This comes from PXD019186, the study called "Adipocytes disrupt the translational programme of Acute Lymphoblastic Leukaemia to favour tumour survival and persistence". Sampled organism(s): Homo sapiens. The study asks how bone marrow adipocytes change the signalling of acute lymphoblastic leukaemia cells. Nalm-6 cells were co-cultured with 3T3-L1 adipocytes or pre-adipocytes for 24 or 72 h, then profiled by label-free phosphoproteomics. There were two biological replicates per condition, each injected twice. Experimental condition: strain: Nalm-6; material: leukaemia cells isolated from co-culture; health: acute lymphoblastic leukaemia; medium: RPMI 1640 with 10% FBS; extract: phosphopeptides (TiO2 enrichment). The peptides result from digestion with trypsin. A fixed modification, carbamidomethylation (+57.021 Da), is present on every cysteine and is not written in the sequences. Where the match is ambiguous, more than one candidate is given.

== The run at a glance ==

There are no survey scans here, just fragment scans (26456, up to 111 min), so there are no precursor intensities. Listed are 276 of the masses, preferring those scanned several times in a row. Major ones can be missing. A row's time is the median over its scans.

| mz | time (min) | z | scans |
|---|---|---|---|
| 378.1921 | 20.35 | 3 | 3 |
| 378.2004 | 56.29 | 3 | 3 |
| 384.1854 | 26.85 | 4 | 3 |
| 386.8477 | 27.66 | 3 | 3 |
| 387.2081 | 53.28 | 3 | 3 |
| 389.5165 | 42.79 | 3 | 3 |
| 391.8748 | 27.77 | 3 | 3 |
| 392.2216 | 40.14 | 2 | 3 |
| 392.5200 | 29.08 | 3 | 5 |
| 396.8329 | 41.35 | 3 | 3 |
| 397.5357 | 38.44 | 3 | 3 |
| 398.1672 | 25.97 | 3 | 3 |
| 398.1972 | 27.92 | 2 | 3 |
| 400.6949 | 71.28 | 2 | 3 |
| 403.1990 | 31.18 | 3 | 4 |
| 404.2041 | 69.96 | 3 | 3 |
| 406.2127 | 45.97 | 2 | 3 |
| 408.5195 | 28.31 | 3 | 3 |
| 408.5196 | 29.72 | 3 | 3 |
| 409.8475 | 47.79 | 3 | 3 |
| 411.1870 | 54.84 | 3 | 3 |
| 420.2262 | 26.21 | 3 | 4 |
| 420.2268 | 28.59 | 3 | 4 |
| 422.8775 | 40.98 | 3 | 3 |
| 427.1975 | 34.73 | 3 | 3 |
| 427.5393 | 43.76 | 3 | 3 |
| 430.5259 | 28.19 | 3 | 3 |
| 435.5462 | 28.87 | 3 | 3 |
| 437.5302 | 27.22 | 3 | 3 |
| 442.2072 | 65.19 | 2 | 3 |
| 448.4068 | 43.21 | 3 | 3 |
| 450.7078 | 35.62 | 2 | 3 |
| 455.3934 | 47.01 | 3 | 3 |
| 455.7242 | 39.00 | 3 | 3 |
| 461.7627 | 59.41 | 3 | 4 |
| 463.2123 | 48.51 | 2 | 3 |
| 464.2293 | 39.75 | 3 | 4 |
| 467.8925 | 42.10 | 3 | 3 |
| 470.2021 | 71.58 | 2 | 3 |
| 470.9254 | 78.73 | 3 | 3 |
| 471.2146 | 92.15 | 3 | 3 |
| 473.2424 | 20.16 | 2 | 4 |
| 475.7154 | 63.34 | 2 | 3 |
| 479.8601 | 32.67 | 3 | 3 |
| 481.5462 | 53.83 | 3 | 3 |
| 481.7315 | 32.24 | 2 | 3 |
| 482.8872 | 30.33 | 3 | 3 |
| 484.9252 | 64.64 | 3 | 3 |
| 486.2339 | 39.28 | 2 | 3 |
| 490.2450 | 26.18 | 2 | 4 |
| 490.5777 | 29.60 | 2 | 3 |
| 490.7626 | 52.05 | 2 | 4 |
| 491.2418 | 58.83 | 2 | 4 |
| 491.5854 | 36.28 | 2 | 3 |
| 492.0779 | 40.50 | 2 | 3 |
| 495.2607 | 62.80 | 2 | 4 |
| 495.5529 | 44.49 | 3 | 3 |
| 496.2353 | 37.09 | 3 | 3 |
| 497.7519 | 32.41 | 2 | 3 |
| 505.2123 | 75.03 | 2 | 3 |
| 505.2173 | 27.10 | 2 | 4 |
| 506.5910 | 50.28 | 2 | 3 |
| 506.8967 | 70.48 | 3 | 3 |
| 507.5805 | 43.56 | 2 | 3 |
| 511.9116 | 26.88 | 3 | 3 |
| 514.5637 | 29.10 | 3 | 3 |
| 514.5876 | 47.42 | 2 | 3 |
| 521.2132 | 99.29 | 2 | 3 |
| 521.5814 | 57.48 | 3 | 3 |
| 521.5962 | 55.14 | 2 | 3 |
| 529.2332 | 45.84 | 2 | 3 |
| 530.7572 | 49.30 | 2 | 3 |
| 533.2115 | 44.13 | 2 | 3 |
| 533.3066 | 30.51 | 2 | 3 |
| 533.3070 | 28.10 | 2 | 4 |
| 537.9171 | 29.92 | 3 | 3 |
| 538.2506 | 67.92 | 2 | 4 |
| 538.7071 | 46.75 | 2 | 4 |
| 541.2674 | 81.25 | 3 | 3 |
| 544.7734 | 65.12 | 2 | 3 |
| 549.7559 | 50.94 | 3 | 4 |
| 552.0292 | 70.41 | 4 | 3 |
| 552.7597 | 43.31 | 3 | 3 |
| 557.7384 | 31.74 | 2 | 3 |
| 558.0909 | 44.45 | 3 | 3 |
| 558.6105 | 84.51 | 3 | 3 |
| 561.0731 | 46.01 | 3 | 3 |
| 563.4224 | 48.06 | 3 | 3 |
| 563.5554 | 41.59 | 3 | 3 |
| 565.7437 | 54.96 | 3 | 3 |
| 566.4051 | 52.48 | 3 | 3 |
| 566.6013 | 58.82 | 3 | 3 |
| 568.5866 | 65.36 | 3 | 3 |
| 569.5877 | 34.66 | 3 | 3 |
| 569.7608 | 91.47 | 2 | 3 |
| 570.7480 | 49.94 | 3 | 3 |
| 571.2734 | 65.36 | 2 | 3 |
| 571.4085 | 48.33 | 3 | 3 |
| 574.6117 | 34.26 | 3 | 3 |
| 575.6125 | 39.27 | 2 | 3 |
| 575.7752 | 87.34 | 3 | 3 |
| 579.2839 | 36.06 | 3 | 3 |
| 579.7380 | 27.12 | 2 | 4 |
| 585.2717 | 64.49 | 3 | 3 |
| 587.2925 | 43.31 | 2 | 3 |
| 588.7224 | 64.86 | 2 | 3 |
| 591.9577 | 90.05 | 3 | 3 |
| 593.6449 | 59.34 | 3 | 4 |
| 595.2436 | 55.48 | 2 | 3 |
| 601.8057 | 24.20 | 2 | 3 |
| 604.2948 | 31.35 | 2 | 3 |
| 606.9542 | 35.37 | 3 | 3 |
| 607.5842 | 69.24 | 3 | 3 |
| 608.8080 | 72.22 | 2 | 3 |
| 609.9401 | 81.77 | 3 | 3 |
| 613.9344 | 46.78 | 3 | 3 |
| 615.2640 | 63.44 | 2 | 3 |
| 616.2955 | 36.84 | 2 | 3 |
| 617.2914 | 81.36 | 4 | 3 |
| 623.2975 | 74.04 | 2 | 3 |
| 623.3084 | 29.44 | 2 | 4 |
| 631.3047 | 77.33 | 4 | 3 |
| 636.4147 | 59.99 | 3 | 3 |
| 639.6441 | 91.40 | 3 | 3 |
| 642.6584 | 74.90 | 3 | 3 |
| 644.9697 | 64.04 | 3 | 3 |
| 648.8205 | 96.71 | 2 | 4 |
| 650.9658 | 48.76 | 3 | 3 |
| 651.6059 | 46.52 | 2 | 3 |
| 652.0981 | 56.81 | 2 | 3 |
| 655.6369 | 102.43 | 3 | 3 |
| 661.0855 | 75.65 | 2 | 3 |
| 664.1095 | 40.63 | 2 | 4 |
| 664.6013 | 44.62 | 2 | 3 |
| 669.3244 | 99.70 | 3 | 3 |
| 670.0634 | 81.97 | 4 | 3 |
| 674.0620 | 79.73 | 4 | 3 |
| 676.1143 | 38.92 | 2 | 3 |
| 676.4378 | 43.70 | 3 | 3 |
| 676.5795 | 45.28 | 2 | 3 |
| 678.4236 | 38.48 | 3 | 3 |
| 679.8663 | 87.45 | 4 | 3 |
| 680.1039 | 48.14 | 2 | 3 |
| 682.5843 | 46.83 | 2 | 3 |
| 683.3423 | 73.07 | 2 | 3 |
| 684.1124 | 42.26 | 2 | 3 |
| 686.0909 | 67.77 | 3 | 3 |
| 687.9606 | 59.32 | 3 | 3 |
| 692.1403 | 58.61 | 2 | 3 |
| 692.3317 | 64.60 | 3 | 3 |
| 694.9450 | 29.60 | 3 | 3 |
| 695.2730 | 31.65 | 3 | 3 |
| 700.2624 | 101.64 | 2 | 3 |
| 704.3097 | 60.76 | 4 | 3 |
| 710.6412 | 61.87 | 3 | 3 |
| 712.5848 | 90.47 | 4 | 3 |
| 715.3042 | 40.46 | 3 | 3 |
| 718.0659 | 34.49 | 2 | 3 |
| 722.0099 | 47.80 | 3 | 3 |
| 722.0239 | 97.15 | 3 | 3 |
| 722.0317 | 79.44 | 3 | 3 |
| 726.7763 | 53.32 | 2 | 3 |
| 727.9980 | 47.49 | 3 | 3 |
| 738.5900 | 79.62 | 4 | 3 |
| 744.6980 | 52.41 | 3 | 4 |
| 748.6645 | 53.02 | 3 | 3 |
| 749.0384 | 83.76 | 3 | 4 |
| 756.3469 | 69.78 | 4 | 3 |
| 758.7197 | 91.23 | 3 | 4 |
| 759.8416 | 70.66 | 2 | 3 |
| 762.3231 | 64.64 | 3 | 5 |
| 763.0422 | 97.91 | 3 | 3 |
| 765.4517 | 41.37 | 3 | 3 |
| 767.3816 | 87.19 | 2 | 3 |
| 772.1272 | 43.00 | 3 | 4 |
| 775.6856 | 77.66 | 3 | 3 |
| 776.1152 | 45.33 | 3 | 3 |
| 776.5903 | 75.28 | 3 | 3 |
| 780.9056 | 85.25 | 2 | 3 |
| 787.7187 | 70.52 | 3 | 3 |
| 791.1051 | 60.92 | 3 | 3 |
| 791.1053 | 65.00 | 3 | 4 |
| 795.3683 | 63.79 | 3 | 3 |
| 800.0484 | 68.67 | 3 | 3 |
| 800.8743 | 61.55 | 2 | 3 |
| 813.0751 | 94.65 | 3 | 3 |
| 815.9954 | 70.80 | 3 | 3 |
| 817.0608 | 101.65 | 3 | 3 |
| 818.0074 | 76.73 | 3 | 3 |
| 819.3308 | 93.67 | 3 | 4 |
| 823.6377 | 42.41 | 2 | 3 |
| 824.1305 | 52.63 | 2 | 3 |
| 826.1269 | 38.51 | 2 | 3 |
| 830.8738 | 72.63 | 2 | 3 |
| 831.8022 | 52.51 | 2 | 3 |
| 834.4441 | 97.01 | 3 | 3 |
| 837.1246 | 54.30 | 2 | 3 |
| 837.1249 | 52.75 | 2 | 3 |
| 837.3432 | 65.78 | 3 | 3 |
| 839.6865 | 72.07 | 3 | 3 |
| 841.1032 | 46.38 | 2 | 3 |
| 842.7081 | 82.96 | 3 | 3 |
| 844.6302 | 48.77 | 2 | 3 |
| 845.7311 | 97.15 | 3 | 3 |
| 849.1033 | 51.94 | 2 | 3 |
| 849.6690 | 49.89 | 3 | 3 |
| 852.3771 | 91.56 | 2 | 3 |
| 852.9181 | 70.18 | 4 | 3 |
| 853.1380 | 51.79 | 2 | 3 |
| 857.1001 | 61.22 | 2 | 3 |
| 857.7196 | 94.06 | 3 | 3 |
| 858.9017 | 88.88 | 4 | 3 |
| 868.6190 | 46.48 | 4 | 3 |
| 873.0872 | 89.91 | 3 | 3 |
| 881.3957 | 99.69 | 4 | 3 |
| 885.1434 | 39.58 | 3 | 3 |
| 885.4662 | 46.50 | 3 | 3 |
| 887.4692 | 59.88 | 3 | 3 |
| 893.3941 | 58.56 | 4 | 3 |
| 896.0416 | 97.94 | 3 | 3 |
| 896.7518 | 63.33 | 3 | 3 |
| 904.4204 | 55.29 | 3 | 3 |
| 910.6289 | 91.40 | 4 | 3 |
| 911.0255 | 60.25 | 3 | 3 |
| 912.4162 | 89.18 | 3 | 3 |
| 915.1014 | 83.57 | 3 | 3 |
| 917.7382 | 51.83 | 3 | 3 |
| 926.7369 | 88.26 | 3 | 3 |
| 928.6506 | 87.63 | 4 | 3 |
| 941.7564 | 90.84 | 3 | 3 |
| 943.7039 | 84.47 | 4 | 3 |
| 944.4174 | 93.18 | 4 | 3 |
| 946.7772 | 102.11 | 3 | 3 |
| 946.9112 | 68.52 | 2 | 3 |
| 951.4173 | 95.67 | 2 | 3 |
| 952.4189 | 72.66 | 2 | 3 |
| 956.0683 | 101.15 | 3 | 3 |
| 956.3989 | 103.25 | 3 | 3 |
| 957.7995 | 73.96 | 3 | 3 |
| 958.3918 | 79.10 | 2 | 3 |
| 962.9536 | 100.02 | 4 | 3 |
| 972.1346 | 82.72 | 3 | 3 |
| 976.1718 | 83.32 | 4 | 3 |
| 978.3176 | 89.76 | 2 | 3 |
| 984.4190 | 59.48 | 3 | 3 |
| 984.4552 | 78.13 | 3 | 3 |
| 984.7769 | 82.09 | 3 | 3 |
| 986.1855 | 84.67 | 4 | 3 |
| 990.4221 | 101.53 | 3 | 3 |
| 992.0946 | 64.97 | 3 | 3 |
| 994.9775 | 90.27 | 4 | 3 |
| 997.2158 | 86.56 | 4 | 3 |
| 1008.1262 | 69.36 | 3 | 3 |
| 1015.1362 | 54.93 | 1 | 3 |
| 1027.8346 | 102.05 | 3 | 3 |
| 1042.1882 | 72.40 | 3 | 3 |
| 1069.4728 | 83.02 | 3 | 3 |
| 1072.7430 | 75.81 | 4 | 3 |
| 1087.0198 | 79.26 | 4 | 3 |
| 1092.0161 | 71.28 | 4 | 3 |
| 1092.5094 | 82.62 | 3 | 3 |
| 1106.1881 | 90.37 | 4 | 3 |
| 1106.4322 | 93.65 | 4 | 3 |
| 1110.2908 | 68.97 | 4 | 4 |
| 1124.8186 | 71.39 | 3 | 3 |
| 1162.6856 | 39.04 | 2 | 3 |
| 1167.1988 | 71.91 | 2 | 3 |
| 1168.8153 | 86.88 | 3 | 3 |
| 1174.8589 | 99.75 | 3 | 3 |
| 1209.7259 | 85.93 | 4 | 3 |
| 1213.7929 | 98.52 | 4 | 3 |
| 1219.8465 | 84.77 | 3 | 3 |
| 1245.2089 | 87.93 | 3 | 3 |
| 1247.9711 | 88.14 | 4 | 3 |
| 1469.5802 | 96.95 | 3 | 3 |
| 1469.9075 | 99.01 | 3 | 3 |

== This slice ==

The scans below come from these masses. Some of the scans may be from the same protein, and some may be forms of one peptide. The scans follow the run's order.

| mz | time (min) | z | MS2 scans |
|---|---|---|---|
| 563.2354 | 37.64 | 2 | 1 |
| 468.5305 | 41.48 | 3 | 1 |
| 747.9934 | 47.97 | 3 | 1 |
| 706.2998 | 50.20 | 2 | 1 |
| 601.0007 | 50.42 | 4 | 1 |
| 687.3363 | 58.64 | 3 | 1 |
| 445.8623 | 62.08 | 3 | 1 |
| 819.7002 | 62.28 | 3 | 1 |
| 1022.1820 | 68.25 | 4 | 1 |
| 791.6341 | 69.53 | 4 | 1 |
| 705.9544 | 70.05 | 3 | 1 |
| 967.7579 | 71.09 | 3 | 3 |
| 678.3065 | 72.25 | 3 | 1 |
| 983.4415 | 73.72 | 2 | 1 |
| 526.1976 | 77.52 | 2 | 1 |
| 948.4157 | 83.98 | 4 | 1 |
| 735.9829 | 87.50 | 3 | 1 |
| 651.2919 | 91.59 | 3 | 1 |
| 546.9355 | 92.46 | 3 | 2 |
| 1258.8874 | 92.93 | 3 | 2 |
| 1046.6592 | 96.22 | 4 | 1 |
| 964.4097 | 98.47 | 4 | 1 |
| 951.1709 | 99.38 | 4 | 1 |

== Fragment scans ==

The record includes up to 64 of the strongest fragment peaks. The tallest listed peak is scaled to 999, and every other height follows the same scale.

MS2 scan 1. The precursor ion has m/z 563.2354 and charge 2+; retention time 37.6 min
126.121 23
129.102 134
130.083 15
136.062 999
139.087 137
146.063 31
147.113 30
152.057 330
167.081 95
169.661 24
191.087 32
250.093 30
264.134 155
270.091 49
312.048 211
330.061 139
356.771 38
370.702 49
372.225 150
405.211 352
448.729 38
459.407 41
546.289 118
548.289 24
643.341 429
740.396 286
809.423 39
Proposed sequence: MSS[+79.9663]PPSSPQK
Reliability: highly likely
Also possible: MS[+79.9663]SPPSSPQK (less likely)
From: Fibronectin type-III domain-containing protein 3A (FNDC3A, Q9Y2H6)
Explained peaks (best match): 129.102 = y1-H2O, 147.113 = y1, 191.087 = a2, 370.702 = y7^2, 372.225 = y3, 405.211 = y8-H3PO4^2, 448.729 = y9-H3PO4^2, 546.289 = y5, 643.341 = y6, 740.396 = y7, 809.423 = y8-H3PO4

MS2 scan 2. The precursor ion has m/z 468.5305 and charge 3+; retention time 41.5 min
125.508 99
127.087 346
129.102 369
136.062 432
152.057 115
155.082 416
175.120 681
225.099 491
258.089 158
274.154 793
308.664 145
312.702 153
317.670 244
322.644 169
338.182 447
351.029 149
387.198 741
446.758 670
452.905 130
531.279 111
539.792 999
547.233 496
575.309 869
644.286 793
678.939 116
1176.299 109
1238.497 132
Proposed sequence: SHIAS[+79.9663]PSPCPDR
Reliability: more likely than not
Also possible: SHIASPS[+79.9663]PCPDR (less likely)
From: Centriole and centriolar satellite protein OFD1 (OFD1, O75665)
Explained peaks (best match): 175.120 = y1, 225.099 = b2, 322.644 = y5^2, 338.182 = b3, 387.198 = y3, 547.233 = y4, 644.286 = y5

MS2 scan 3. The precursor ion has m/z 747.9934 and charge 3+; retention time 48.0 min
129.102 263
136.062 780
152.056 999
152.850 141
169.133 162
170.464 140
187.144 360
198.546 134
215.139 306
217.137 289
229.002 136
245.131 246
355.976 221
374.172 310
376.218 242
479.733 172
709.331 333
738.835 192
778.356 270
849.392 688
Proposed sequence: LMELHGEGSS[+79.9663]SGKATGDETGAK
Reliability: less likely
Also possible: LMELHGEGSSS[+79.9663]GKATGDETGAK (less likely); LMELHGEGS[+79.9663]SSGKATGDETGAK (less likely)
From: Small ribosomal subunit protein eS1 (RPS3A, P61247), if the peptide is right
Explained peaks (best match): 129.102 = y1-H2O, 217.137 = a2, 245.131 = b2, 374.172 = b3, 376.218 = y4, 778.356 = y8, 849.392 = y9

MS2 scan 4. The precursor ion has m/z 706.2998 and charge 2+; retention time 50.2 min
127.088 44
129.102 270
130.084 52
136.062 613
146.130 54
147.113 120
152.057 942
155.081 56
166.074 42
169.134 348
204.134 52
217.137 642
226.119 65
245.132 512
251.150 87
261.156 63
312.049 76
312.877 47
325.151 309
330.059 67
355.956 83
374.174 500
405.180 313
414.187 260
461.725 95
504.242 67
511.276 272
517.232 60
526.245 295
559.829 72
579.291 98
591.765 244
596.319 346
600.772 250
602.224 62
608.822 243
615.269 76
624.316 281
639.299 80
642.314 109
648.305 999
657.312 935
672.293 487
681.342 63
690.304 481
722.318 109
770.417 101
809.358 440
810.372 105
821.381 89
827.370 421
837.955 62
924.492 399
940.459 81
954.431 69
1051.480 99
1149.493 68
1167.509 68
Proposed sequence: LMELHGEGSSS[+79.9663]GK
Reliability: about even
Also possible: LMELHGEGSS[+79.9663]SGK (about even); LMELHGEGS[+79.9663]SSGK (less likely)
From: Small ribosomal subunit protein eS1 (RPS3A, P61247)
Explained peaks (best match): 129.102 = y1-H2O, 130.084 = y1-NH3, 147.113 = y1, 204.134 = y2, 217.137 = a2, 245.132 = b2, 374.174 = b3, 414.187 = y9-H3PO4^2, 504.242 = y6-H3PO4, 596.319 = a5, 600.772 = y12-H3PO4^2, 602.224 = y6, 624.316 = b5, 657.312 = p-H3PO4^2, 681.342 = b6, 690.304 = y8-H3PO4, 810.372 = b7, 827.370 = y9-H3PO4, 954.431 = b9, 1167.509 = b12-H3PO4

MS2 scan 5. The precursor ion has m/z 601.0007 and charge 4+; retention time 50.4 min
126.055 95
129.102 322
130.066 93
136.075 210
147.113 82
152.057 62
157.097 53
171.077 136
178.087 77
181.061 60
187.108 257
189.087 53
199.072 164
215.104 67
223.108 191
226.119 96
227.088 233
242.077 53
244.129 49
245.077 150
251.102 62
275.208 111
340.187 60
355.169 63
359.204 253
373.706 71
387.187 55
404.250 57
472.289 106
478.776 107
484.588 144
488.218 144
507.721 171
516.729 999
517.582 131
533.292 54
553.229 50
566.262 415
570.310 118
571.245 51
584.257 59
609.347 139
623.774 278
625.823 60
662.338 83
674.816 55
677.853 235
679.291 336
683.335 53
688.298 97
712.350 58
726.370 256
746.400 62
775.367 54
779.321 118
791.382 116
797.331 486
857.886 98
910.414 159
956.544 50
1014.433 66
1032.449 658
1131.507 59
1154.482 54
Proposed sequence: ESEDKPEIEDVGS[+79.9663]DEEEEKK
Reliability: almost certain
From: Heat shock protein HSP 90-alpha (HSP90AA1, P07900)
Explained peaks: 129.102 = y1-H2O, 147.113 = y1, 157.097 = int VG, 187.108 = int DV-CO, 189.087 = a2, 199.072 = b2-H2O, 215.104 = int DV, 244.129 = int DK, 245.077 = int ED, 275.208 = y2, 340.187 = int PEI, 387.187 = y6-H2O^2, 404.250 = y3, 488.218 = y8-H3PO4^2, 516.729 = y9-H3PO4^2, 533.292 = y4, 566.262 = y10-H3PO4^2, 584.257 = int PEIED, 623.774 = y11-H3PO4^2, 662.338 = y5, 688.298 = y12-H3PO4^2, 791.382 = y6, 797.331 = b7-H2O, 857.886 = y15-H3PO4^2, 910.414 = b8-H2O, 1032.449 = y9-H3PO4, 1131.507 = y10-H3PO4, 1154.482 = b10-H2O

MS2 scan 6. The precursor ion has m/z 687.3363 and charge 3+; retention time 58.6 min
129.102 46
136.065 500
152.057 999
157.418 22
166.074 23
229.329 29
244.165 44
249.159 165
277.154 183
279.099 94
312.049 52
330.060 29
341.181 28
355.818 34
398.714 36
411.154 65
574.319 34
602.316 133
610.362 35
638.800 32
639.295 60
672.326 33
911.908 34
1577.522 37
Proposed sequence: KVSSEAPPPSEAATPSLS[+79.9663]PK
Reliability: less likely
Also possible: KVSSEAPPPSEAAT[+79.9663]PSLSPK (less likely); KVSSEAPPPSEAATPS[+79.9663]LSPK (less likely)
From: BAH and coiled-coil domain-containing protein 1 (BAHCC1, Q9P281), if the peptide is right
Explained peaks (best match): 129.102 = y1-H2O, 244.165 = y2, 341.181 = b7-H2O^2, 398.714 = b8^2, 574.319 = a6, 602.316 = b6, 610.362 = y6-H3PO4, 672.326 = y13-H2O^2

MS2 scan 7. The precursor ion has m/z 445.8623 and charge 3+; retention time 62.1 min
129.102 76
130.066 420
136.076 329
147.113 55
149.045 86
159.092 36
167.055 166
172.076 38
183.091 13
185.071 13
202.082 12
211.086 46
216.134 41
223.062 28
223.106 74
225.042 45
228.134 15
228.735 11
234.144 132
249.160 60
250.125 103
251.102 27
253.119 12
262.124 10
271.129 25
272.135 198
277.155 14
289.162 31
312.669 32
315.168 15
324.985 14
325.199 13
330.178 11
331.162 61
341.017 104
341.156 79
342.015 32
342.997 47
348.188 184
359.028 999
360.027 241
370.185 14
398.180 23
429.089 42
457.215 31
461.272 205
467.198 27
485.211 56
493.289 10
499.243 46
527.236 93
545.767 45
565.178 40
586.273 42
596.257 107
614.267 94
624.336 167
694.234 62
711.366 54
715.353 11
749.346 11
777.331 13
Proposed sequence: RDS[+79.9663]WSYINSK
Reliability: almost certain
From: Integrin alpha-4 (ITGA4, P13612)
Explained peaks: 129.102 = y1-H2O, 136.076 = imm Y, 147.113 = y1, 159.092 = imm W, 216.134 = y2-H2O, 234.144 = y2, 272.135 = b2, 312.669 = y5^2, 315.168 = int INS, 330.178 = y3-H2O, 331.162 = y3-NH3, 341.156 = b3-H3PO4, 348.188 = y3, 461.272 = y4, 527.236 = b4-H3PO4, 614.267 = b5-H3PO4, 624.336 = y5, 694.234 = b5-H2O, 711.366 = y6, 777.331 = b6-H3PO4

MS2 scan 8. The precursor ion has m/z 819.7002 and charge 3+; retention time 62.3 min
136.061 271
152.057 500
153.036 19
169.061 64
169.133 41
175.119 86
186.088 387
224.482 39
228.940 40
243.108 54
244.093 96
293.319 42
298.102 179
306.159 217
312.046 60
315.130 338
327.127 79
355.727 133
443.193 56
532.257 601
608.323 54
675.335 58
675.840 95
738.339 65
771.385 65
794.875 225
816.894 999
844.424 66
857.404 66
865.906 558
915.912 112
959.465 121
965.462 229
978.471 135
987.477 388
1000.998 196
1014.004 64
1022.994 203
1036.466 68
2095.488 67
Proposed sequence: ANEAGGQVGPEAPRPPETS[+79.9663]PEMR
Reliability: more likely than not
Also possible: ANEAGGQVGPEAPRPPET[+79.9663]SPEMR (less likely)
From: EH domain-binding protein 1-like protein 1 (EHBP1L1, Q8N3D4)
Explained peaks (best match): 169.061 = b2-NH3, 175.119 = y1, 186.088 = b2, 243.108 = int GGQ, 244.093 = int NE, 298.102 = b3-NH3, 306.159 = y2, 315.130 = b3, 443.193 = b5, 532.257 = y4, 675.335 = y12-H3PO4^2, 675.840 = y12-H3PO4^2 13C, 816.894 = y15-H3PO4^2, 987.477 = y19-H3PO4^2, 1022.994 = y20-H3PO4^2, 1036.466 = y19^2

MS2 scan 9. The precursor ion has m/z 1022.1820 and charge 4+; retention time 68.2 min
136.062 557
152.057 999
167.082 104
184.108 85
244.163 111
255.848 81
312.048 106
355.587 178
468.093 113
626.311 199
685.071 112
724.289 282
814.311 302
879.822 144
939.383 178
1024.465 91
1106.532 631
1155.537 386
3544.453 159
Proposed sequence: QMNENSVTHCSENNMPSSDLADEKVETVSQPSES[+79.9663]PK
Reliability: about even
Also possible: QMNENSVTHCSENNMPSSDLADEKVETVSQPS[+79.9663]ESPK (less likely)
From: Protein SCAF11 (SCAF11, Q99590), if the peptide is right
Explained peaks (best match): 244.163 = y2, 626.311 = y6-H3PO4, 724.289 = y6, 814.311 = b14-H2O^2, 879.822 = b15-H2O^2, 939.383 = y8, 1106.532 = y21-H3PO4^2, 1155.537 = y21^2

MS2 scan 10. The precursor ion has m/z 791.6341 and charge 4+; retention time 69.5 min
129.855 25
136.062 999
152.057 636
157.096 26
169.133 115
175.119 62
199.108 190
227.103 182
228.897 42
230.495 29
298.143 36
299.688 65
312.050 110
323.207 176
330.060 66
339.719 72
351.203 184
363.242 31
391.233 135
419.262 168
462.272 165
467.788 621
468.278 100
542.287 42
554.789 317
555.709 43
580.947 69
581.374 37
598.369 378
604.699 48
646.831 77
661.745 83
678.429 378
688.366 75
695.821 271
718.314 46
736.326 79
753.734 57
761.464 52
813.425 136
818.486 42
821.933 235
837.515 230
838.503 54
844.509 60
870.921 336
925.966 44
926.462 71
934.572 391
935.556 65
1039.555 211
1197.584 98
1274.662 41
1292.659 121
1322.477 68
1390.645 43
Proposed sequence: YGGSVGSQPPPVAPEPGPVPSS[+79.9663]PSQEPPTKR
Reliability: highly likely
From: UBX domain-containing protein 1 (UBXN1, Q04323)
Explained peaks: 175.119 = y1, 299.688 = y5^2, 351.203 = int PGPV, 391.233 = int PPPV, 462.272 = int PPPVA, 554.789 = y10-H3PO4^2, 580.947 = y16^3, 598.369 = y5, 646.831 = y12-H3PO4^2, 695.821 = y12^2, 718.314 = b8-H2O, 736.326 = b8, 821.933 = y16-H3PO4^2, 870.921 = y16^2, 1039.555 = y9, 1197.584 = b13, 1292.659 = y12-H3PO4, 1390.645 = y12

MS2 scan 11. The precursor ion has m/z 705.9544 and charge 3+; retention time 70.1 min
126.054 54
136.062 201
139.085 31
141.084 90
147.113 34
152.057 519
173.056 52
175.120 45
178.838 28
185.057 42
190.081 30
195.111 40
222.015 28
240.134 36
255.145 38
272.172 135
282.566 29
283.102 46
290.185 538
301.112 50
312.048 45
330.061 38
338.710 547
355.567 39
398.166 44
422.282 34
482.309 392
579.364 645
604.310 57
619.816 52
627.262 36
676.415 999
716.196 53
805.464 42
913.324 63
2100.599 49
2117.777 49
Proposed sequence: GDQPAASGDS[+79.9663]DDDEPPPLPR
Reliability: more likely than not
Also possible: GDQPAAS[+79.9663]GDSDDDEPPPLPR (less likely)
From: Membrane-associated progesterone receptor component 1 (PGRMC1, O00264)
Explained peaks (best match): 173.056 = b2, 175.120 = y1, 195.111 = int PP, 240.134 = int PAA, 255.145 = y2-NH3, 272.172 = y2, 283.102 = b3-H2O, 290.185 = y5^2, 301.112 = b3, 338.710 = y6^2, 398.166 = b4, 482.309 = y4, 579.364 = y5, 627.262 = b7, 676.415 = y6, 805.464 = y7

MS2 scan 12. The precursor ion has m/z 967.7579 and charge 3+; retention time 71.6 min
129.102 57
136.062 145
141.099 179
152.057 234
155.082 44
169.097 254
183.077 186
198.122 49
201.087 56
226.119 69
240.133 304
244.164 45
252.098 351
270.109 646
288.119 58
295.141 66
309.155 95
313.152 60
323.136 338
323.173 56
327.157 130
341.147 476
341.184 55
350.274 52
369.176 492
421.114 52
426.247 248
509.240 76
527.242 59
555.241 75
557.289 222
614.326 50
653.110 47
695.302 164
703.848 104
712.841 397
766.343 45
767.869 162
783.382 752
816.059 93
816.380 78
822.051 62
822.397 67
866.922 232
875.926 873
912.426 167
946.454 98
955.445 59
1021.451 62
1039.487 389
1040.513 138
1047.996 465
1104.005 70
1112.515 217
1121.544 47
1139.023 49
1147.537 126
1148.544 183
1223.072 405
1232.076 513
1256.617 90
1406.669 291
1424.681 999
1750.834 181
Proposed sequence: [+42.0106]-SAS[+79.9663]APAAEGEGTPTQPASEKEPEMPGPR
Reliability: about even
Also possible: [+42.0106]-S[+79.9663]ASAPAAEGEGTPTQPASEKEPEMPGPR (about even)
From: Protein DEK (DEK, P35659)
Explained peaks (best match): 155.082 = int PG, 169.097 = int AP, 183.077 = b2-H2O, 198.122 = int QP-CO, 201.087 = b2, 226.119 = int QP, 240.133 = int APA, 270.109 = b3-H3PO4, 288.119 = int EGT, 341.147 = b4-H3PO4, 369.176 = int PAAE, 421.114 = b4-H2O, 426.247 = y4, 509.240 = b6-H3PO4, 555.241 = int PAAEGE, 557.289 = y5, 703.848 = y13-H2O^2, 712.841 = y13^2, 766.343 = b9-H3PO4, 767.869 = y14-H2O^2, 783.382 = y7, 866.922 = y16-H2O^2, 875.926 = y16^2, 912.426 = y8, 946.454 = b20-H3PO4^2, 1039.487 = y20-NH3^2, 1040.513 = y9, 1047.996 = y20^2, 1104.005 = y21-NH3^2, 1112.515 = y21^2, 1139.023 = y22-H2O^2, 1223.072 = y24-H2O^2, 1232.076 = y24^2, 1256.617 = y11, 1406.669 = y13-H2O, 1424.681 = y13, 1750.834 = y16

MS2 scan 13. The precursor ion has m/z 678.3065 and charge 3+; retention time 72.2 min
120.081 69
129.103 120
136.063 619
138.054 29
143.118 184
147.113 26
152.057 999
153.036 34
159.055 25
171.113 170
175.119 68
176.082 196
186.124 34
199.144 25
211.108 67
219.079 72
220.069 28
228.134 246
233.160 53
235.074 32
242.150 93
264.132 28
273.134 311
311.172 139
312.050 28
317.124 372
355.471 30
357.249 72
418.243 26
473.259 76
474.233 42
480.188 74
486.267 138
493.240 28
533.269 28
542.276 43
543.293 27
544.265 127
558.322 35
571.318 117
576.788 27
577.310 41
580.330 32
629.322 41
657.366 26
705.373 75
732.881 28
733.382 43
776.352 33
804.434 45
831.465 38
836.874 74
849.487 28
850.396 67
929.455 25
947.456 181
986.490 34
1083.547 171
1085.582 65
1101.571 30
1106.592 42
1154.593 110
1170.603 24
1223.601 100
Proposed sequence: MSM[+15.9949]TGAGKS[+79.9663]PPSVQSLAMR at M+1
Reliability: more likely than not
From: Histone-lysine N-methyltransferase EHMT2 (EHMT2, Q96KQ7), if the peptide is right
Explained peaks: 175.119 = y1, 219.079 = b2, 473.259 = y4-NH3, 543.293 = y10^2, 577.310 = y5, 705.373 = y6, 804.434 = y7, 1085.582 = y10, 1154.593 = y11-H3PO4

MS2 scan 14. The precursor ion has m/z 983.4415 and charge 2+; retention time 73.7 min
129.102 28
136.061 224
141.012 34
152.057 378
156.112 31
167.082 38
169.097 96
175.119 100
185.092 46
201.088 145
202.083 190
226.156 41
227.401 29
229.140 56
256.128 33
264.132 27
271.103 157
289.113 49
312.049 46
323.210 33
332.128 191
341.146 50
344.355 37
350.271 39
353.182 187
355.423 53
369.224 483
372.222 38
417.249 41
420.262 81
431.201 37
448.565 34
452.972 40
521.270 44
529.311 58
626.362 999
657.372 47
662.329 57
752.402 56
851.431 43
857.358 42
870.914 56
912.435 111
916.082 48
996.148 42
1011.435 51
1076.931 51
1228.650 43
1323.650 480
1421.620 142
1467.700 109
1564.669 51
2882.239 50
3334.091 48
Proposed sequence: no reliable match

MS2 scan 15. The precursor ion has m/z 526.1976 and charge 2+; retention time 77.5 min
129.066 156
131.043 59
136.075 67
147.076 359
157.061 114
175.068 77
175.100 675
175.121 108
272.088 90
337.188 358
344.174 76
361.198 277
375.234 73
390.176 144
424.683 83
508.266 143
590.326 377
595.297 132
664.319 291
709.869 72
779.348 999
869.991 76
Proposed sequence: SSDS[+79.9663]SFWR
Reliability: almost certain
From: T-cell leukemia/lymphoma protein 1A (TCL1A, P56279)
Explained peaks: 147.076 = a2, 157.061 = b2-H2O, 175.121 = y1, 272.088 = b3-H2O, 344.174 = y2-NH3, 361.198 = y2, 390.176 = y6-H3PO4^2, 508.266 = y3, 595.297 = y4, 664.319 = y5-H3PO4, 779.348 = y6-H3PO4

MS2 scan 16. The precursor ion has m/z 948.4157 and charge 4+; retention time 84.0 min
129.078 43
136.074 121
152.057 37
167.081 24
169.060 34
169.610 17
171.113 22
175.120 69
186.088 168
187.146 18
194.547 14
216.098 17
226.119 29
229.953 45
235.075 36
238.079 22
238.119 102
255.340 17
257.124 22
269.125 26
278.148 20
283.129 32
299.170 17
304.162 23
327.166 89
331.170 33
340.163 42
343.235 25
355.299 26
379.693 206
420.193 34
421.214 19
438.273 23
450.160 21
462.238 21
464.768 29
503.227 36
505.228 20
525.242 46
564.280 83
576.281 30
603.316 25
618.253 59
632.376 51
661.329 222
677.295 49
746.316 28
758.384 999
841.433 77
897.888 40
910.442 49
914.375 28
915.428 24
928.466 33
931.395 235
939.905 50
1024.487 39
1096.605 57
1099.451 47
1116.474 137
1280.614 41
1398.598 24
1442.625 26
Proposed sequence: GQPGNAYDGAGQPSAAYLSM[+15.9949]SQGAVANANST[+79.9663]PPPYER
Reliability: highly likely
From: RNA-binding protein 14 (RBM14, Q96PK6)
Explained peaks: 136.074 = imm Y, 169.060 = b2-NH3, 171.113 = int AV, 175.120 = y1, 186.088 = b2, 216.098 = int SQ, 226.119 = int QP, 235.075 = int SM[+15.9949], 257.124 = int AGQ, 269.125 = int PGN, 299.170 = int GAVA, 304.162 = y2, 327.166 = int PSAA, 331.170 = y5^2, 340.163 = b4, 379.693 = y6^2, 421.214 = y7-H3PO4^2, 503.227 = int PGNAY, 525.242 = b6, 564.280 = y4, 603.316 = int PSAAYL, 618.253 = int PGNAYD, 661.329 = y5, 758.384 = y6, 841.433 = y7-H3PO4, 914.375 = b10-NH3, 928.466 = y8-H3PO4, 931.395 = b10, 1099.451 = b12-NH3, 1116.474 = b12, 1442.625 = b16

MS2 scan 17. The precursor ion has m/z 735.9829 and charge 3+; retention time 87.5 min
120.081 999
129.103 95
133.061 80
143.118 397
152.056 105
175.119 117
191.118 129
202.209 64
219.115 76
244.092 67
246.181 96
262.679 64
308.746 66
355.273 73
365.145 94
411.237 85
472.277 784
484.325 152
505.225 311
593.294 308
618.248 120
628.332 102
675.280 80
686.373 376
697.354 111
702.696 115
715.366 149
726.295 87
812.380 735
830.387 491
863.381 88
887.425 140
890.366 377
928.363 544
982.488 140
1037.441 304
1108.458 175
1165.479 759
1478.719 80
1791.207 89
Proposed sequence: FAMMHGGTGFAGIDSSS[+79.9663]PEVK
Reliability: more likely than not
Also possible: FAMMHGGTGFAGIDSS[+79.9663]SPEVK (less likely)
From: Poly(rC)-binding protein 1 (PCBP1, Q15365)
Explained peaks (best match): 120.081 = imm F, 129.103 = y1-H2O, 191.118 = a2, 219.115 = b2, 246.181 = y2, 472.277 = y4, 618.248 = b5, 628.332 = y6-H3PO4, 675.280 = b6, 715.366 = y7-H3PO4, 726.295 = y6, 830.387 = y8-H3PO4, 863.381 = y17^2, 890.366 = b9, 928.363 = y8, 1037.441 = b10, 1108.458 = b11, 1165.479 = b12

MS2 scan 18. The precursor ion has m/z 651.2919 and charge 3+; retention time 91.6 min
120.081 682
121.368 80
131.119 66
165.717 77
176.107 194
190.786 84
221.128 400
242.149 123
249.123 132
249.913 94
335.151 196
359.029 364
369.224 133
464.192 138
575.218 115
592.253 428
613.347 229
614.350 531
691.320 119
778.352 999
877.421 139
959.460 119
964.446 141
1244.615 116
Proposed sequence: FTSGAFLS[+79.9663]PSVSVQECR
Reliability: highly likely
Also possible: FTS[+79.9663]GAFLSPSVSVQECR (less likely)
From: Nuclear pore complex protein Nup98-Nup96 (NUP98, P52948)
Explained peaks (best match): 120.081 = imm F, 221.128 = a2, 249.123 = b2, 335.151 = y2, 464.192 = y3, 575.218 = y4-NH3, 592.253 = y4, 691.320 = y5, 778.352 = y6, 877.421 = y7, 964.446 = y8

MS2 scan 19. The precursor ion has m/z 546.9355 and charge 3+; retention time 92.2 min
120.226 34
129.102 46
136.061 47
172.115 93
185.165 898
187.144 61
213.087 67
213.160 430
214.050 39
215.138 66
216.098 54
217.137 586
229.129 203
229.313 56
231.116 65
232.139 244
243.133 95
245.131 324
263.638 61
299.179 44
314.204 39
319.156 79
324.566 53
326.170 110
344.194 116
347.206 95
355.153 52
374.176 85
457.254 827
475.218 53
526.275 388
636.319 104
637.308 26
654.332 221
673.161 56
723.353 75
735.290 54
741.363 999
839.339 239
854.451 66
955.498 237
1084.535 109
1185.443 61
Proposed sequence: LVMLETLSQS[+79.9663]PQGR
Reliability: almost certain
From: Poly(rC)-binding protein 1 (PCBP1, Q15365)
Explained peaks: 185.165 = a2, 187.144 = int TL-CO, 213.160 = b2, 215.138 = int TL, 216.098 = int SQ, 217.137 = int ML-CO, 229.129 = y4^2, 231.116 = int VM, 232.139 = y2, 243.133 = int LE, 245.131 = int ML, 263.638 = y5-H3PO4^2, 344.194 = b3, 374.176 = int MLE, 457.254 = y4, 475.218 = int MLET, 526.275 = y5-H3PO4, 654.332 = y6-H3PO4, 735.290 = y6-NH3, 741.363 = y7-H3PO4, 839.339 = y7, 854.451 = y8-H3PO4, 955.498 = y9-H3PO4, 1084.535 = y10-H3PO4

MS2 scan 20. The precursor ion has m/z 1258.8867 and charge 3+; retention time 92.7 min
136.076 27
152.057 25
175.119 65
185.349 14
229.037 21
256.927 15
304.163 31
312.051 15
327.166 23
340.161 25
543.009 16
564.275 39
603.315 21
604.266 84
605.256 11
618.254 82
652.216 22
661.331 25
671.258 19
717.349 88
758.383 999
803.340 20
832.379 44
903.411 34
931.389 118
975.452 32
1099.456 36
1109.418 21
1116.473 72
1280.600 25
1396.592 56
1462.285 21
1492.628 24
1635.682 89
Relative to scan 16, the neutral mass is about 16.00 Da lighter. Recurring here: scan 16's b4, b10, b12, y1, y2, y4, y5 and y6.
Proposed sequence: GQPGNAYDGAGQPSAAYLSMSQGAVANANST[+79.9663]PPPYER
Reliability: about even
Also possible: GQPGNAYDGAGQPSAAYLSMSQGAVANANS[+79.9663]TPPPYER (less likely)
From: RNA-binding protein 14 (RBM14, Q96PK6)
Explained peaks (best match): 136.076 = imm Y, 175.119 = y1, 304.163 = y2, 327.166 = int PSAA, 340.161 = b4, 564.275 = y4, 603.315 = int PSAAYL, 618.254 = int PGNAYD, 661.331 = y5, 758.383 = y6, 803.340 = b8, 931.389 = b10, 1099.456 = b12-NH3, 1116.473 = b12, 1396.592 = y12

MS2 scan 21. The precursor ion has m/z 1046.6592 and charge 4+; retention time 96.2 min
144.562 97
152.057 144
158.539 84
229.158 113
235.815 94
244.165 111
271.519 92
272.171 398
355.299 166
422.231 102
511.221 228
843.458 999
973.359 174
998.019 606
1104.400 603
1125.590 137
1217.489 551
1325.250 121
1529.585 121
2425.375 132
Proposed sequence: HFSEDNNEMIPMECDSFCSDQNES[+79.9663]EVEPSVNADLK
Reliability: less likely
Also possible: HFSEDNNEMIPMECDS[+79.9663]FCSDQNESEVEPSVNADLK (less likely); HFSEDNNEMIPMECDSFCS[+79.9663]DQNESEVEPSVNADLK (less likely)
From: Protein SCAF11 (SCAF11, Q99590), if the peptide is right
Explained peaks (best match): 422.231 = y8^2, 843.458 = y8, 973.359 = b8, 1104.400 = b9, 1217.489 = b10

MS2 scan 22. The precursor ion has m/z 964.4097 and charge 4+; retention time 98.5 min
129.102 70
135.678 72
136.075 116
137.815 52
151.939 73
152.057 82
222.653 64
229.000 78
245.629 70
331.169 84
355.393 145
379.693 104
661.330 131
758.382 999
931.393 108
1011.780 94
Proposed sequence: GQPGNAYDGAGQPS[+79.9663]AAYLSMSQGAVANANST[+79.9663]PPPYER
Reliability: less likely
Also possible: GQPGNAYDGAGQPSAAYLS[+79.9663]MSQGAVANANST[+79.9663]PPPYER (less likely); GQPGNAYDGAGQPSAAYLSMS[+79.9663]QGAVANANST[+79.9663]PPPYER (less likely)
From: RNA-binding protein 14 (RBM14, Q96PK6), if the peptide is right
Explained peaks (best match): 136.075 = imm Y, 331.169 = y5^2, 379.693 = y6^2, 661.330 = y5, 758.382 = y6, 931.393 = b10

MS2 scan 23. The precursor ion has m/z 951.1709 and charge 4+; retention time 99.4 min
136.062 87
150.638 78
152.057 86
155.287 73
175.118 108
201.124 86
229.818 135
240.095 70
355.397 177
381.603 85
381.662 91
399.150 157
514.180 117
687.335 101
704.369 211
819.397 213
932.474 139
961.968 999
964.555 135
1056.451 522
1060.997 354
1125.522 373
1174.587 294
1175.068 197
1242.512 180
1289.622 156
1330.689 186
Proposed sequence: ADPGEDDLGGTVDIVES[+79.9663]EPENDHGVELLDQNSSIR
Reliability: highly likely
From: Zinc finger Y-chromosomal protein (ZFY, P08048) (or a close relative)
Explained peaks: 175.118 = y1, 201.124 = int TV, 399.150 = int DPGE, 514.180 = int PGEDD, 687.335 = y6-NH3, 704.369 = y6, 819.397 = y7, 932.474 = y8, 961.968 = y17^2, 1060.997 = y19-H3PO4^2, 1125.522 = y20-H3PO4^2, 1174.587 = y10, 1175.068 = y21-H3PO4^2, 1242.512 = b13, 1330.689 = y12

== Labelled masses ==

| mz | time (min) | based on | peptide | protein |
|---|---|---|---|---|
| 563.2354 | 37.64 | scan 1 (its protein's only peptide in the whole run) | MSS[+79.9663]PPSSPQK (site uncertain) | FNDC3A (rests on one peptide) |
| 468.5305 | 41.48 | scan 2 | SHIAS[+79.9663]PSPCPDR (site uncertain) | OFD1 |
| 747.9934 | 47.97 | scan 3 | LMELHGEGSS[+79.9663]SGKATGDETGAK (only a guess) | RPS3A, if the peptide is right |
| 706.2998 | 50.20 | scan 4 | LMELHGEGSSS[+79.9663]GK (site uncertain) | RPS3A |
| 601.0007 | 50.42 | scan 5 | ESEDKPEIEDVGS[+79.9663]DEEEEKK | HSP90AA1 |
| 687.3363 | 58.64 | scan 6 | KVSSEAPPPSEAATPSLS[+79.9663]PK (only a guess) | BAHCC1, if the peptide is right |
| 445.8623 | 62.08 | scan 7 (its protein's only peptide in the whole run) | RDS[+79.9663]WSYINSK | ITGA4 (rests on one peptide) |
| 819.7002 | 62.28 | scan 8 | ANEAGGQVGPEAPRPPETS[+79.9663]PEMR (site uncertain) | EHBP1L1 |
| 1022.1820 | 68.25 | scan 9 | QMNENSVTHCSENNMPSSDLADEKVETVSQPSES[+79.9663]PK (only a guess) | SCAF11, if the peptide is right |
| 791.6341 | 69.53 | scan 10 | YGGSVGSQPPPVAPEPGPVPSS[+79.9663]PSQEPPTKR | UBXN1 |
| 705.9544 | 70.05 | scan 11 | GDQPAASGDS[+79.9663]DDDEPPPLPR (site uncertain) | PGRMC1 |
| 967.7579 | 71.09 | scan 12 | [+42.0106]-SAS[+79.9663]APAAEGEGTPTQPASEKEPEMPGPR (site uncertain) | DEK |
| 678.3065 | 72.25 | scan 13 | MSM[+15.9949]TGAGKS[+79.9663]PPSVQSLAMR at M+1 (uncertain) | EHMT2, if the peptide is right |
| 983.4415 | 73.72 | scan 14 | unknown | - |
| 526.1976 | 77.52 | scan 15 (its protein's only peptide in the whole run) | SSDS[+79.9663]SFWR | TCL1A (rests on one peptide) |
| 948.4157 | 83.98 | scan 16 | GQPGNAYDGAGQPSAAYLSM[+15.9949]SQGAVANANST[+79.9663]PPPYER | RBM14 |
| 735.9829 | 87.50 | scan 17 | FAMMHGGTGFAGIDSSS[+79.9663]PEVK (site uncertain) | PCBP1 |
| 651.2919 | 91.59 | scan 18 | FTSGAFLS[+79.9663]PSVSVQECR (site uncertain) | NUP98 |
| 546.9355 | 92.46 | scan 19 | LVMLETLSQS[+79.9663]PQGR | PCBP1 |
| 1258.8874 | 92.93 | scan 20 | GQPGNAYDGAGQPSAAYLSMSQGAVANANST[+79.9663]PPPYER (site uncertain) | RBM14 |
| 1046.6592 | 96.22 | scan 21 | HFSEDNNEMIPMECDSFCSDQNES[+79.9663]EVEPSVNADLK (only a guess) | SCAF11, if the peptide is right |
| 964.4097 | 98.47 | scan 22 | GQPGNAYDGAGQPS[+79.9663]AAYLSMSQGAVANANST[+79.9663]PPPYER (only a guess) | RBM14, if the peptide is right |
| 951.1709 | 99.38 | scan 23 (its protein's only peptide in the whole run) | ADPGEDDLGGTVDIVES[+79.9663]EPENDHGVELLDQNSSIR | ZFY (or a close relative) (rests on one peptide) |

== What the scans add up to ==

- Scans 17 and 19: 2 peptides of Poly(rC)-binding protein 1 (PCBP1, Q15365). These scans cover residues 164-177 and 248-268 of its 356 residues.